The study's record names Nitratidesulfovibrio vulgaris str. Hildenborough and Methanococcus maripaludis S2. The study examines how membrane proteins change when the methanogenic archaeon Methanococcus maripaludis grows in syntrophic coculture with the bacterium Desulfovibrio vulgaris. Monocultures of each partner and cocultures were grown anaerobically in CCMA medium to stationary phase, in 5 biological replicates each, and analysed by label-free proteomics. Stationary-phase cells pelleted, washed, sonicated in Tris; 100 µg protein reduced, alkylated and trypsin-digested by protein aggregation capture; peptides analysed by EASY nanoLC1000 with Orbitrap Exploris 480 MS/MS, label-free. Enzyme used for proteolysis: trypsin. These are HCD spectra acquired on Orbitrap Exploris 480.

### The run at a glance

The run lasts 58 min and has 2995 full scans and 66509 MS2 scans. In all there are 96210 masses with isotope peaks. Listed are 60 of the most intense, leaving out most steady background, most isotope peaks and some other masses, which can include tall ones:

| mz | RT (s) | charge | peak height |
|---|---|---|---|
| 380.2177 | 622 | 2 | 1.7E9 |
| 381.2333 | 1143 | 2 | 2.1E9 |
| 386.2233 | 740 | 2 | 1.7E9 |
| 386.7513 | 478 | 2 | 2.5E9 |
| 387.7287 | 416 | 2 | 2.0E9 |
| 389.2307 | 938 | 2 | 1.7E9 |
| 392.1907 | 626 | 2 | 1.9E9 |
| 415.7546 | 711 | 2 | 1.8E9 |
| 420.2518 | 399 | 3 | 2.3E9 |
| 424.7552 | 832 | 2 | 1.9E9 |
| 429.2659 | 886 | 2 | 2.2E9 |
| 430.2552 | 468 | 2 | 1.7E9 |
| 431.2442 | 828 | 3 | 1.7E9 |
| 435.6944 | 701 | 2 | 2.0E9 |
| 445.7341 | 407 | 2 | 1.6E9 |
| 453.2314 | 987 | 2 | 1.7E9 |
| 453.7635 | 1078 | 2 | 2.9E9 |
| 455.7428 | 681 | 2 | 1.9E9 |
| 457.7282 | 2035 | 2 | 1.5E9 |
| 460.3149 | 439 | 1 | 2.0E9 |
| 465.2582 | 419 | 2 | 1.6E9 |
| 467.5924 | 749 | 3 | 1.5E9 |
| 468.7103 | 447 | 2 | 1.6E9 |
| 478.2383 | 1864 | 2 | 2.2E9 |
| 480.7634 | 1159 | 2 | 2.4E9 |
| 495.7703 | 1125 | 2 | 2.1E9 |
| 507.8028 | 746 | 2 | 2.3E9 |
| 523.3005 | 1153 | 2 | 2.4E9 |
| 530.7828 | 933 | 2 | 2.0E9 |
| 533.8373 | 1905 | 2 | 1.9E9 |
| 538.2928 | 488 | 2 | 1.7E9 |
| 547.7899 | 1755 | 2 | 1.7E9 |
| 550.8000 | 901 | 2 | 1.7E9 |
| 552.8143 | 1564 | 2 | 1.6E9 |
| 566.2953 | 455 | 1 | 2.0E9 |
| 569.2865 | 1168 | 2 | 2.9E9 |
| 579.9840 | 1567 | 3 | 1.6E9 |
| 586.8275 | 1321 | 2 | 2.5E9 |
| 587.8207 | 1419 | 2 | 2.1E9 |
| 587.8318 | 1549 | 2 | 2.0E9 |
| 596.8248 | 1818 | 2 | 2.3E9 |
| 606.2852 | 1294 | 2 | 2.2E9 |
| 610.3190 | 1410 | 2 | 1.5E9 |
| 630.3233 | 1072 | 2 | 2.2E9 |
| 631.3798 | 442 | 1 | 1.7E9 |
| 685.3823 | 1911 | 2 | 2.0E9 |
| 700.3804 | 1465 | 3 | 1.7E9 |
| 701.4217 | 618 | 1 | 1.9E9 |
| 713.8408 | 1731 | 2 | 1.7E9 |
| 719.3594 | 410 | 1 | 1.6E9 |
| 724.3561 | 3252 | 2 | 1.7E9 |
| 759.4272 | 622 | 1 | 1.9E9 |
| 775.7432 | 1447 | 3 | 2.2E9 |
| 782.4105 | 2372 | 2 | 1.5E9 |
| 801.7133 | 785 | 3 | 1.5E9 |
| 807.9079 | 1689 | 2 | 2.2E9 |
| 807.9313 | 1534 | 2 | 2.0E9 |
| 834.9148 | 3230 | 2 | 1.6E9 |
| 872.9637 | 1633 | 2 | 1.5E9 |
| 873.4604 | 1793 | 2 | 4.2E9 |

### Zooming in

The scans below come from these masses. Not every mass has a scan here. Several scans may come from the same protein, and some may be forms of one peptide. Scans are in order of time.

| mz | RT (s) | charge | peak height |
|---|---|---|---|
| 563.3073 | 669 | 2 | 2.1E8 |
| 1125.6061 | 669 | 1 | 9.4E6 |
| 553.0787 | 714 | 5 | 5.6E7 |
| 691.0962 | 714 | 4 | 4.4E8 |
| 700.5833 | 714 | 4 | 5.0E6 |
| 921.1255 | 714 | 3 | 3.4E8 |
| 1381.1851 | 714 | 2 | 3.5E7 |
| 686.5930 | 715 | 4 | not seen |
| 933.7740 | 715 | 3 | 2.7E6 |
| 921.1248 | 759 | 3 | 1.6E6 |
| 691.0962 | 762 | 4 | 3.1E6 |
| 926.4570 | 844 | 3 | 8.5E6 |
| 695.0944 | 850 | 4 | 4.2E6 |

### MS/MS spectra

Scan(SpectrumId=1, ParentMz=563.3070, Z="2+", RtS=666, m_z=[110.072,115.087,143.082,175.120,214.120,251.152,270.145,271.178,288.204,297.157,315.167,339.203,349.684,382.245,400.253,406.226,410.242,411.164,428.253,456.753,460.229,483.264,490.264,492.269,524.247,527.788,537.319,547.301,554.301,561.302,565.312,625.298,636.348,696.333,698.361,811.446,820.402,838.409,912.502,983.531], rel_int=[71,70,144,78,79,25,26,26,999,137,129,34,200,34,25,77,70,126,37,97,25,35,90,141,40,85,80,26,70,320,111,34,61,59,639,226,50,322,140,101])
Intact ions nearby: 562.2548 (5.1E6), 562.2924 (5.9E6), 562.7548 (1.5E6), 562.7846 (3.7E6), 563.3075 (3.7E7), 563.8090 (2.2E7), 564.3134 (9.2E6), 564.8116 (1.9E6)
Ions assigned: {"y1 +R": 175.120, "y2 +I": 288.204, "y4 +SD": 490.264, "y5 +A": 561.302, "y6 +H": 698.361, "y6(2+)": 349.684, "y7 +L": 811.446, "y7(2+)": 406.226, "y8 +T": 912.502, "y8(2+)": 456.753, "y9 +A": 983.531, "y9(2+)": 492.269, "y10(2+) +A": 527.788, "b2 +AA": 143.082, "b3 +A": 214.120, "b4 +T": 315.167, "b5 +L": 428.253, "b6 +H": 565.312, "b7 +A": 636.348, "b9 +SD": 838.409, "y2-NH3": 271.178, "y9-H2O(2+)": 483.264, "b4-H2O": 297.157, "b5-H2O": 410.242, "b6-H2O": 547.301, "b9-H2O": 820.402, "a2": 115.087, "a6": 537.319, "parent-H2O(2+)": 554.301, "internal-LH": 251.152, "internal-HASD": 411.164, "immonium H": 110.072}
Putative IDs:
- AAATLHASDIR, probability 0.99
Source protein: Iron-sulfur cluster carrier protein (DVU_2109, Q72A88, Nitratidesulfovibrio vulgaris)

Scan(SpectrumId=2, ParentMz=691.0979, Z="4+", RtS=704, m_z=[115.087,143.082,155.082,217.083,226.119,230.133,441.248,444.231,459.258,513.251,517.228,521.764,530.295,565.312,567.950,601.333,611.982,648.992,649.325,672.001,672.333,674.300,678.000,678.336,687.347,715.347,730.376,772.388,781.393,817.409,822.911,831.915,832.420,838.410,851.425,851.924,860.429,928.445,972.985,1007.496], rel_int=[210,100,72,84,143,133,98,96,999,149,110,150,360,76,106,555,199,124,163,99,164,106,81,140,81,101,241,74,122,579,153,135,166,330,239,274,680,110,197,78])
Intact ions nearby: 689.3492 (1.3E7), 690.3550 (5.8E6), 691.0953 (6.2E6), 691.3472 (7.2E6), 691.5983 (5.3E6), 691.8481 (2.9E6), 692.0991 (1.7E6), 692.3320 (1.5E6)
Relative to scan 1, the neutral mass is about 1635.76 Da heavier. Shared peaks include that scan's b2, b6 and b9.
Ions assigned: {"y5": 459.258, "y5(2+)": 230.133, "y6 +A": 530.295, "y7 +A": 601.333, "y8 +E": 730.376, "y9 +S": 817.409, "y11(2+) +PQ": 521.764, "b2 +AA": 143.082, "b6": 565.312, "b9 +ASD": 838.410, "b13(2+)": 687.347, "b15(2+) +ST": 781.393, "b16(2+) +T": 831.915, "b17(2+) +G": 860.429, "b19(2+) +PQ": 972.985, "b19(3+)": 648.992, "b20(3+) +S": 678.000, "y5-H2O": 441.248, "y10-NH3": 928.445, "y11-NH3(2+)": 513.251, "b15-H2O(2+)": 772.388, "b16-H2O(2+)": 822.911, "b17-H2O(2+)": 851.425, "b20-H2O(2+)": 1007.496, "a2": 115.087, "internal-GP": 155.082, "internal-ES": 217.083, "internal-PQ": 226.119, "b19(3+) 13C": 649.325, "b20(3+) 13C": 678.336, "b16(2+) 13C": 832.420, "b17-H2O(2+) 13C": 851.924}
Putative IDs:
- AAATLHASDIRHESTTGPQSEAAPGTGK, probability 0.90
Source protein: Iron-sulfur cluster carrier protein (DVU_2109, Q72A88, Nitratidesulfovibrio vulgaris)

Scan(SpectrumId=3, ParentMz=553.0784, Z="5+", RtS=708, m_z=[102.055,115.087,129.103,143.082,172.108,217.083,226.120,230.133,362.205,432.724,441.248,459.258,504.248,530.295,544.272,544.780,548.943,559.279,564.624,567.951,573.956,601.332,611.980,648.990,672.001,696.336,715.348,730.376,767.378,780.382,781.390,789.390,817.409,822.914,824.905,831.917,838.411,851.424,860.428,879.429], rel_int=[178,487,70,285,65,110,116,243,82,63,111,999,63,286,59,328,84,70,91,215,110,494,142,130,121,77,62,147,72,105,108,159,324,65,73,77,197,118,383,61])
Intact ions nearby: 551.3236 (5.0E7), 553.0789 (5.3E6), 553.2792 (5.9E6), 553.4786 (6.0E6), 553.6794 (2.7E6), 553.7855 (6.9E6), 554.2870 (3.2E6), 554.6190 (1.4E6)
Same neutral mass as scan 2, in a different charge state and at about the same time. Shared peaks include that scan's b17(2+), b19(3+), y5, y5(2+), y6, y7, y8 and y9.
Ions assigned: {"y4": 362.205, "y5 +P": 459.258, "y5(2+)": 230.133, "y6 +A": 530.295, "y7 +A": 601.332, "y8 +E": 730.376, "y9 +S": 817.409, "b2 +AA": 143.082, "b9": 838.411, "b15(2+)": 781.390, "b16(2+) +T": 831.917, "b17(2+) +G": 860.428, "b17(3+)": 573.956, "b19(3+) +PQ": 648.990, "y1-H2O": 129.103, "y5-H2O": 441.248, "b16-H2O(2+)": 822.914, "b17-H2O(2+)": 851.424, "a2": 115.087, "internal-ES": 217.083, "internal-PQ": 226.120, "immonium E": 102.055}
Putative IDs:
- AAATLHASDIRHESTTGPQSEAAPGTGK, probability 0.90
Source protein: Iron-sulfur cluster carrier protein (DVU_2109, Q72A88, Nitratidesulfovibrio vulgaris)

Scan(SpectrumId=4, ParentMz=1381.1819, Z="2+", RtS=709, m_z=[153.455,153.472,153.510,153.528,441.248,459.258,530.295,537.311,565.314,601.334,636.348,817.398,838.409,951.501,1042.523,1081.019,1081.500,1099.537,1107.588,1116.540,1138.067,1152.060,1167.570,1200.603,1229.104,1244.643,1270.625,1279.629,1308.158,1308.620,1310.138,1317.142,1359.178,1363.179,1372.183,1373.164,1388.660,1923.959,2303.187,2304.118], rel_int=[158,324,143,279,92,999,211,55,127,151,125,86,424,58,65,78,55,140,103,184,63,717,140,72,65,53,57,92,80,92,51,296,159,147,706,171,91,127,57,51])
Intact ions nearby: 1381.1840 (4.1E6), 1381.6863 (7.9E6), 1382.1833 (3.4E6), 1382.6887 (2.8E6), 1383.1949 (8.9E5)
The same neutral mass as scan 3, in a different charge state and at about the same time. Recurring here: that scan's b9, y5, y6, y7 and y9.
Ions assigned: {"y5": 459.258, "y6 +A": 530.295, "y7 +A": 601.334, "y9 +SE": 817.398, "y11 +PQ": 1042.523, "y12 +G": 1099.537, "y13 +T": 1200.603, "y15 +ST": 1388.660, "y19": 1923.959, "y23(2+)": 1167.570, "y26(2+) +ATL": 1310.138, "b6": 565.314, "b7 +A": 636.348, "b9 +SD": 838.409, "b10 +I": 951.501, "b11 +R": 1107.588, "b12 +H": 1244.643, "b21(2+)": 1081.019, "b22(2+) +A": 1116.540, "b23(2+) +A": 1152.060, "b25(2+) +PG": 1229.104, "b26(2+) +T": 1279.629, "y5-H2O": 441.248, "b26-H2O(2+)": 1270.625, "parent-H2O(2+)": 1372.183}
Putative IDs:
- AAATLHASDIRHESTTGPQSEAAPGTGK, probability 0.99
Source protein: Iron-sulfur cluster carrier protein (DVU_2109, Q72A88, Nitratidesulfovibrio vulgaris)

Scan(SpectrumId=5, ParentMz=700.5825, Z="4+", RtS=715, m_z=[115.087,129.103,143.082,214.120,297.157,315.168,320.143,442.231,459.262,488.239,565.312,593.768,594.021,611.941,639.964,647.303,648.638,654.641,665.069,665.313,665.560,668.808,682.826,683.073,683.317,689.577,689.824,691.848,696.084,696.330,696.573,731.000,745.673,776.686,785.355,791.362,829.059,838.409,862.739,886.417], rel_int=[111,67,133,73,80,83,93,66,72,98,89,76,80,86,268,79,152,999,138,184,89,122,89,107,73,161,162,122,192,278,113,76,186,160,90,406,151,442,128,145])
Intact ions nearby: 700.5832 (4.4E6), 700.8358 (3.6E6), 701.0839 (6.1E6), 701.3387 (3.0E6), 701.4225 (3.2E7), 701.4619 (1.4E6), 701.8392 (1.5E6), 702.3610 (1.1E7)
Ions assigned: {"y5": 459.262, "y19(3+)": 654.641, "y22(3+) +ASD": 745.673, "y23(3+) +H": 791.362, "y24(3+) +L": 829.059, "y25(3+) +T": 862.739, "y25(4+)": 647.303, "y26(3+) +A": 886.417, "y26(4+)": 665.069, "y27(4+) +A": 682.826, "b2 +AA": 143.082, "b3 +A": 214.120, "b4 +T": 315.168, "b6 +LH": 565.312, "b9 +ASD": 838.409, "y1-H2O": 129.103, "y5-NH3": 442.231, "b4-H2O": 297.157, "a2": 115.087, "parent-H2O(4+)": 696.084, "parent-NH3(4+)": 696.330, "y26(4+) 13C": 665.313, "y26(4+) 13C2": 665.560, "y27(4+) 13C": 683.073, "y27(4+) 13C2": 683.317}
Putative IDs:
- AAATLHASDIRHESTTGPQSEAAPGTGK with a calcium ion in place of two protons (+37.947 Da); the site is not settled, probability 0.40
- something else, probability 0.60
Source protein: Iron-sulfur cluster carrier protein (DVU_2109, Q72A88, Nitratidesulfovibrio vulgaris), if the peptide is right

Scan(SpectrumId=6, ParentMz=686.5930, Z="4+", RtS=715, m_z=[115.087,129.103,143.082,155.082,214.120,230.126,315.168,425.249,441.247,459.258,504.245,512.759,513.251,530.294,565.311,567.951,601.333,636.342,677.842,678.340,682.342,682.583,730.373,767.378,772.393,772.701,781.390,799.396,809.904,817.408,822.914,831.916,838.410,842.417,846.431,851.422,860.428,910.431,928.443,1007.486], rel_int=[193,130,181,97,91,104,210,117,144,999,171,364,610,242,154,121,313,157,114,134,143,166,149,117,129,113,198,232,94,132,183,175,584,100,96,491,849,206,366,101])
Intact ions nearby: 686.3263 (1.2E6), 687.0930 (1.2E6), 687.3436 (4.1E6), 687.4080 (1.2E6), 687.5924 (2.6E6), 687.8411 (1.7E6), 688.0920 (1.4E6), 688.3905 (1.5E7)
Against scan 4, this peptide measures about 18.01 Da lighter. Recurring here: scan 4's b6, b7, b9, y5, y6 and y7. Shifted by that mass: that scan's y9 to 799.396.
Ions assigned: {"y5": 459.258, "y6 +A": 530.294, "y7 +A": 601.333, "y8 +E": 730.373, "y9 +S(-18.01)": 799.396, "y11(2+) +PQ": 512.759, "y23(3+)": 772.701, "b2 +AA": 143.082, "b3 +A": 214.120, "b4 +T": 315.168, "b6 +LH": 565.311, "b7 +A": 636.342, "b9 +SD": 838.410, "b15(2+)": 781.390, "b16(2+) +T": 831.916, "b17(2+) +G": 860.428, "b20(2+) +PQS(-18.01)": 1007.486, "y1-H2O": 129.103, "y5-H2O": 441.247, "y10-NH3": 910.431, "y11-NH3(2+)": 504.245, "b13-H2O(2+)": 678.340, "b15-H2O(2+)": 772.393, "b16-H2O(2+)": 822.914, "b17-H2O(2+)": 851.422, "a2": 115.087, "parent-NH3(4+)": 682.342, "internal-GP": 155.082}
Putative IDs:
- AAATLHASDIRHESTTGPQS(-18.01)EAAPGTGK, probability 0.65
- AAATLHASDIRHESTT(-18.01)GPQSEAAPGTGK, probability 0.05
- AAATLHASDIRHE(-18.01)STTGPQSEAAPGTGK, probability 0.05
- something else, probability 0.25
Source protein: Iron-sulfur cluster carrier protein (DVU_2109, Q72A88, Nitratidesulfovibrio vulgaris), if the peptide is right

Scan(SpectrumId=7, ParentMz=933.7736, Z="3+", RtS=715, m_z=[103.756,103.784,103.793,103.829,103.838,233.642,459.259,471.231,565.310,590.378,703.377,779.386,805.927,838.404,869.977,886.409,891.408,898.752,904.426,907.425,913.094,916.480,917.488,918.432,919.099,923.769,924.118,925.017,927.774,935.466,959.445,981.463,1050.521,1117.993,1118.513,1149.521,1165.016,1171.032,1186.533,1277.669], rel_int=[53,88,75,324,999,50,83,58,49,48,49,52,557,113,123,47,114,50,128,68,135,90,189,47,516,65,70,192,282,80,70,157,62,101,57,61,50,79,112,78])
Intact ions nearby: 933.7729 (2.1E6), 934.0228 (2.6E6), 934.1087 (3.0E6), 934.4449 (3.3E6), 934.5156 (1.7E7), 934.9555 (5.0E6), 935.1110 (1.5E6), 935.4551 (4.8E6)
Ions assigned: {"y5": 459.259, "y19(2+)": 981.463, "y22(2+) +ASD": 1117.993, "y23(2+) +H": 1186.533, "y26(3+) +ATL": 886.409, "b6": 565.310, "b9 +ASD": 838.404, "b23(2+)": 1171.032, "parent-H2O(3+)": 927.774}
Putative IDs:
- AAATLHASDIRHESTTGPQSEAAPGTGK with a calcium ion in place of two protons (+37.947 Da) (unlocalised), probability 0.40
- something else, probability 0.60
Source protein: Iron-sulfur cluster carrier protein (DVU_2109, Q72A88, Nitratidesulfovibrio vulgaris), if the peptide is right

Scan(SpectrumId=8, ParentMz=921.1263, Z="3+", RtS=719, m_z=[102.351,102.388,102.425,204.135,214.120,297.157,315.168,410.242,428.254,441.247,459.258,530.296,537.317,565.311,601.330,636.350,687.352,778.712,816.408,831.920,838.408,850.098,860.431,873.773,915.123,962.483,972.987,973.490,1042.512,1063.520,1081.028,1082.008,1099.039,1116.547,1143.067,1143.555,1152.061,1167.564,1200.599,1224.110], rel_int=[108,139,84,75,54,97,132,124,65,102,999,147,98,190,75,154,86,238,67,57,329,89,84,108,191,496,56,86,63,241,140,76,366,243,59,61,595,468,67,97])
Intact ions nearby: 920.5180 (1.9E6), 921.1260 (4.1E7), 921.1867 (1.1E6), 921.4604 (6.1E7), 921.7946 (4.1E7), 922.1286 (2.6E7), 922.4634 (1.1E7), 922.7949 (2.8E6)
Same neutral mass as scan 3, in a different charge state and at about the same time. The peaks in common include that scan's b9, b16(2+), b17(2+), y5, y6 and y7.
Ions assigned: {"y2 +GK": 204.135, "y5 +PGT": 459.258, "y6 +A": 530.296, "y7 +A": 601.330, "y11": 1042.512, "y13 +TG": 1200.599, "y19(2+)": 962.483, "y21(2+) +SD": 1063.520, "y22(2+) +A": 1099.039, "y23(2+) +H": 1167.564, "y24(2+) +L": 1224.110, "y26(3+) +AT": 873.773, "b3 +AAA": 214.120, "b4 +T": 315.168, "b5 +L": 428.254, "b6 +H": 565.311, "b7 +A": 636.350, "b9 +SD": 838.408, "b13(2+)": 687.352, "b16(2+) +STT": 831.920, "b17(2+) +G": 860.431, "b19(2+) +PQ": 972.987, "b21(2+) +SE": 1081.028, "b22(2+) +A": 1116.547, "b23(2+) +A": 1152.061, "y5-H2O": 441.247, "b4-H2O": 297.157, "b5-H2O": 410.242, "b23-H2O(2+)": 1143.067, "b23-NH3(2+)": 1143.555, "a6": 537.317, "parent-H2O(3+)": 915.123, "b19(2+) 13C": 973.490}
Putative IDs:
- AAATLHASDIRHESTTGPQSEAAPGTGK, probability 0.99
Source protein: Iron-sulfur cluster carrier protein (DVU_2109, Q72A88, Nitratidesulfovibrio vulgaris)

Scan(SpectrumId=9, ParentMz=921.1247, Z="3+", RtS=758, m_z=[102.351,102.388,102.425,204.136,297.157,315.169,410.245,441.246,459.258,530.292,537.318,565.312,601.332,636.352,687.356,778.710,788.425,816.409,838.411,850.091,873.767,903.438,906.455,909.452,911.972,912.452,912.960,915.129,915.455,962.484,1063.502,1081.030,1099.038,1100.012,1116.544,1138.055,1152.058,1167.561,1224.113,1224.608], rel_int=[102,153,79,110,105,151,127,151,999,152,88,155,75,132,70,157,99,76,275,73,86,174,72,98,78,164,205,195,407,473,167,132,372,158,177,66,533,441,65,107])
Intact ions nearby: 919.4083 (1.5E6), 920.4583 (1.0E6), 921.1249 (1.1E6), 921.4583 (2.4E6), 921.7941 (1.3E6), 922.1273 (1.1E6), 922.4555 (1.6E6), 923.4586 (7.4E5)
The same neutral mass as scan 4, at another charge. The peaks in common include that scan's b9, b21(2+), b22(2+), b23(2+), y5, y6, y7 and y23(2+).
Ions assigned: {"y2 +GK": 204.136, "y5 +PGT": 459.258, "y6 +A": 530.292, "y7 +A": 601.332, "y19(2+)": 962.484, "y21(2+) +SD": 1063.502, "y22(2+) +A": 1099.038, "y23(2+) +H": 1167.561, "y24(2+) +L": 1224.113, "y25(3+) +T": 850.091, "y26(3+) +A": 873.767, "b4": 315.169, "b6 +LH": 565.312, "b7 +A": 636.352, "b9 +SD": 838.411, "b13(2+)": 687.356, "b21(2+)": 1081.030, "b22(2+) +A": 1116.544, "b23(2+) +A": 1152.058, "y5-H2O": 441.246, "b4-H2O": 297.157, "b5-H2O": 410.245, "a6": 537.318, "parent-H2O(3+)": 915.129, "parent-NH3(3+)": 915.455, "y24(2+) 13C": 1224.608}
Putative IDs:
- AAATLHASDIRHESTTGPQSEAAPGTGK, probability 0.90
Source protein: Iron-sulfur cluster carrier protein (DVU_2109, Q72A88, Nitratidesulfovibrio vulgaris)

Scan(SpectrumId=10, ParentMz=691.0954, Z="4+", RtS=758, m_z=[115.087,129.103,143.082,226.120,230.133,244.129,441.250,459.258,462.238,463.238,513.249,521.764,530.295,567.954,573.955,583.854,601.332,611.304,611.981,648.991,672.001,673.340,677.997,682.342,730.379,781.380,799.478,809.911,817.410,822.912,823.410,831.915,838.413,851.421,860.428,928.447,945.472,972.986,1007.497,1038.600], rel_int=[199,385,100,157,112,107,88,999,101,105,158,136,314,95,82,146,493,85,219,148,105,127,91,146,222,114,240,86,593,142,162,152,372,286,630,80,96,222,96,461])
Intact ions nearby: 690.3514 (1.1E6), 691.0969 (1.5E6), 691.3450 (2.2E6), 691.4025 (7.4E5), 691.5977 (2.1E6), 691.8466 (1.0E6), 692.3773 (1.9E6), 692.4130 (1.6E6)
The same neutral mass as scan 9, at another charge and at about the same time. Recurring here: that scan's b9, y5, y6 and y7.
Ions assigned: {"y5": 459.258, "y5(2+)": 230.133, "y6 +A": 530.295, "y7 +A": 601.332, "y8 +E": 730.379, "y9 +S": 817.410, "y10 +Q": 945.472, "y11(2+) +P": 521.764, "y27(4+)": 673.340, "b2 +AA": 143.082, "b9": 838.413, "b16(2+)": 831.915, "b17(2+) +G": 860.428, "b17(3+)": 573.955, "b19(2+) +PQ": 972.986, "b19(3+)": 648.991, "b20(3+) +S": 677.997, "y1-H2O": 129.103, "y5-H2O": 441.250, "y10-NH3": 928.447, "y11-NH3(2+)": 513.249, "b16-H2O(2+)": 822.912, "b16-NH3(2+)": 823.410, "b17-H2O(2+)": 851.421, "b20-H2O(2+)": 1007.497, "a2": 115.087, "internal-PQ": 226.120, "internal-AAT": 244.129}
Putative IDs:
- AAATLHASDIRHESTTGPQSEAAPGTGK, probability 0.90
Source protein: Iron-sulfur cluster carrier protein (DVU_2109, Q72A88, Nitratidesulfovibrio vulgaris)

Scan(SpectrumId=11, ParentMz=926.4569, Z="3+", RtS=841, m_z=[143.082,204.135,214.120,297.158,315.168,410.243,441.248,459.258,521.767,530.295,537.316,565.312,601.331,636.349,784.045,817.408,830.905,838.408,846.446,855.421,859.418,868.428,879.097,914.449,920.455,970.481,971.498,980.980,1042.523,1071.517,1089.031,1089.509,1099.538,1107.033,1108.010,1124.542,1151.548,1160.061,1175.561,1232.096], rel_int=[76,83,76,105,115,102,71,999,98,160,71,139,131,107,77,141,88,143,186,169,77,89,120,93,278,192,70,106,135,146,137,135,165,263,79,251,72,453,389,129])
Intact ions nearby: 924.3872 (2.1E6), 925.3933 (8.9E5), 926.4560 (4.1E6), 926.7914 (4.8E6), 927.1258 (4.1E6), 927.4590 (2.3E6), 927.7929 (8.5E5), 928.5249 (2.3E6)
Against scan 2, the neutral mass is about 15.99 Da heavier. Recurring here: scan 2's b2, b6, b9, y5, y6, y7, y9 and y11(2+). Moved by the same mass, divided by the ion's charge: scan 2's b17(2+) to 868.428, b19(2+) to 980.980.
Ions assigned: {"y2 +GK": 204.135, "y5 +PGT": 459.258, "y6 +A": 530.295, "y7 +A": 601.331, "y9 +SE": 817.408, "y11 +PQ": 1042.523, "y11(2+)": 521.767, "y12 +G": 1099.538, "y19(2+)": 970.481, "y21(2+) +SD": 1071.517, "y22(2+) +A": 1107.033, "y23(2+) +H": 1175.561, "y24(2+) +L": 1232.096, "y25(3+) +T": 855.421, "y26(3+) +A": 879.097, "b2 +AA": 143.082, "b3 +A": 214.120, "b4 +T": 315.168, "b6 +LH": 565.312, "b7 +A": 636.349, "b9 +SD": 838.408, "b17(2+)": 868.428, "b19(2+) +PQ": 980.980, "b21(2+) +SE": 1089.031, "b22(2+) +A": 1124.542, "b23(2+) +A": 1160.061, "y5-H2O": 441.248, "b4-H2O": 297.158, "b5-H2O": 410.243, "b16-H2O(2+)": 830.905, "b17-H2O(2+)": 859.418, "b23-NH3(2+)": 1151.548, "a6": 537.316, "parent-H2O(3+)": 920.455}
Putative IDs:
- AAATLHASDIRH(+15.99)ESTTGPQSEAAPGTGK, probability 0.65
- something else, probability 0.35
Source protein: Iron-sulfur cluster carrier protein (DVU_2109, Q72A88, Nitratidesulfovibrio vulgaris), if the peptide is right

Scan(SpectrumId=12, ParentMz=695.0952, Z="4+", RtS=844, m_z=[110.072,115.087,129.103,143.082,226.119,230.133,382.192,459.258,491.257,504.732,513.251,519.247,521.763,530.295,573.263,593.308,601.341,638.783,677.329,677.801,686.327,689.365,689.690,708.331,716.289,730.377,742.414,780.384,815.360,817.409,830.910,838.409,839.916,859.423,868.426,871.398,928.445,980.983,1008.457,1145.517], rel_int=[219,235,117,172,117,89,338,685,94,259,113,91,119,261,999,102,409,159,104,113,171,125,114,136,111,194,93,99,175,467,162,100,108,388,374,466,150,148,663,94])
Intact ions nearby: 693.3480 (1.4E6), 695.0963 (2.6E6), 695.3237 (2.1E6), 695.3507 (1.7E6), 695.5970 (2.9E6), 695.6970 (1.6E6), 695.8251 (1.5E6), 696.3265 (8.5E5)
Ions assigned: {"y5": 459.258, "y5(2+)": 230.133, "y6 +A": 530.295, "y8 +EA": 730.377, "y9 +S": 817.409, "y11(2+) +PQ": 521.763, "b2 +AA": 143.082, "b9": 838.409, "b16(2+)": 839.916, "b17(2+) +G": 868.426, "b19(2+) +PQ": 980.983, "y1-H2O": 129.103, "y10-NH3": 928.445, "y11-NH3(2+)": 513.251, "y15-NH3(2+)": 686.327, "b15-H2O(2+)": 780.384, "b16-H2O(2+)": 830.910, "b17-H2O(2+)": 859.423, "a2": 115.087, "internal-PQ": 226.119, "immonium H": 110.072}
Putative IDs:
- AAATLHASDIRH(+15.99)ESTTGPQSEAAPGTGK, probability 0.30
- something else, probability 0.70
Source protein: Iron-sulfur cluster carrier protein (DVU_2109, Q72A88, Nitratidesulfovibrio vulgaris), if the peptide is right

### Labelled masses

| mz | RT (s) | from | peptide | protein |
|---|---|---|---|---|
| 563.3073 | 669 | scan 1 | AAATLHASDIR | Iron-sulfur cluster carrier protein (Q72A88) |
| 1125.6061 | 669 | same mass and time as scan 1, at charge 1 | AAATLHASDIR | Iron-sulfur cluster carrier protein (Q72A88) |
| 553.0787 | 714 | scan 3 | AAATLHASDIRHESTTGPQSEAAPGTGK | Iron-sulfur cluster carrier protein (Q72A88) |
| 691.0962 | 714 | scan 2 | AAATLHASDIRHESTTGPQSEAAPGTGK | Iron-sulfur cluster carrier protein (Q72A88) |
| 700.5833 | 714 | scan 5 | AAATLHASDIRHESTTGPQSEAAPGTGK, carrying a calcium ion in place of two protons (+37.947 Da) at an undetermined site (only a guess) | Iron-sulfur cluster carrier protein (Q72A88), if the peptide is right |
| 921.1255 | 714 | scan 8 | AAATLHASDIRHESTTGPQSEAAPGTGK | Iron-sulfur cluster carrier protein (Q72A88) |
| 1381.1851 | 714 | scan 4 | AAATLHASDIRHESTTGPQSEAAPGTGK | Iron-sulfur cluster carrier protein (Q72A88) |
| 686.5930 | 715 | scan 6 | AAATLHASDIRHESTTGPQS(-18.01)EAAPGTGK (uncertain) | Iron-sulfur cluster carrier protein (Q72A88), if the peptide is right |
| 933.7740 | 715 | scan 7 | AAATLHASDIRHESTTGPQSEAAPGTGK and a calcium ion in place of two protons (+37.947 Da), position not fixed by the fragments (only a guess) | Iron-sulfur cluster carrier protein (Q72A88), if the peptide is right |
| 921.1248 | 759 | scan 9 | AAATLHASDIRHESTTGPQSEAAPGTGK | Iron-sulfur cluster carrier protein (Q72A88) |
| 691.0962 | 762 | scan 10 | AAATLHASDIRHESTTGPQSEAAPGTGK | Iron-sulfur cluster carrier protein (Q72A88) |
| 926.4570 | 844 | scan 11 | AAATLHASDIRH(+15.99)ESTTGPQSEAAPGTGK (uncertain) | Iron-sulfur cluster carrier protein (Q72A88), if the peptide is right |
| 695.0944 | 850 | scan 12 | AAATLHASDIRH(+15.99)ESTTGPQSEAAPGTGK (only a guess) | Iron-sulfur cluster carrier protein (Q72A88), if the peptide is right |

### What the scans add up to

- Scans 1, 2, 3, 4, 8, 9 and 10: 2 peptides of Iron-sulfur cluster carrier protein (DVU_2109, Q72A88, Nitratidesulfovibrio vulgaris). These scans cover residues 319-346 of its 487 residues. Scans 5, 6, 7, 11 and 12 may belong here too.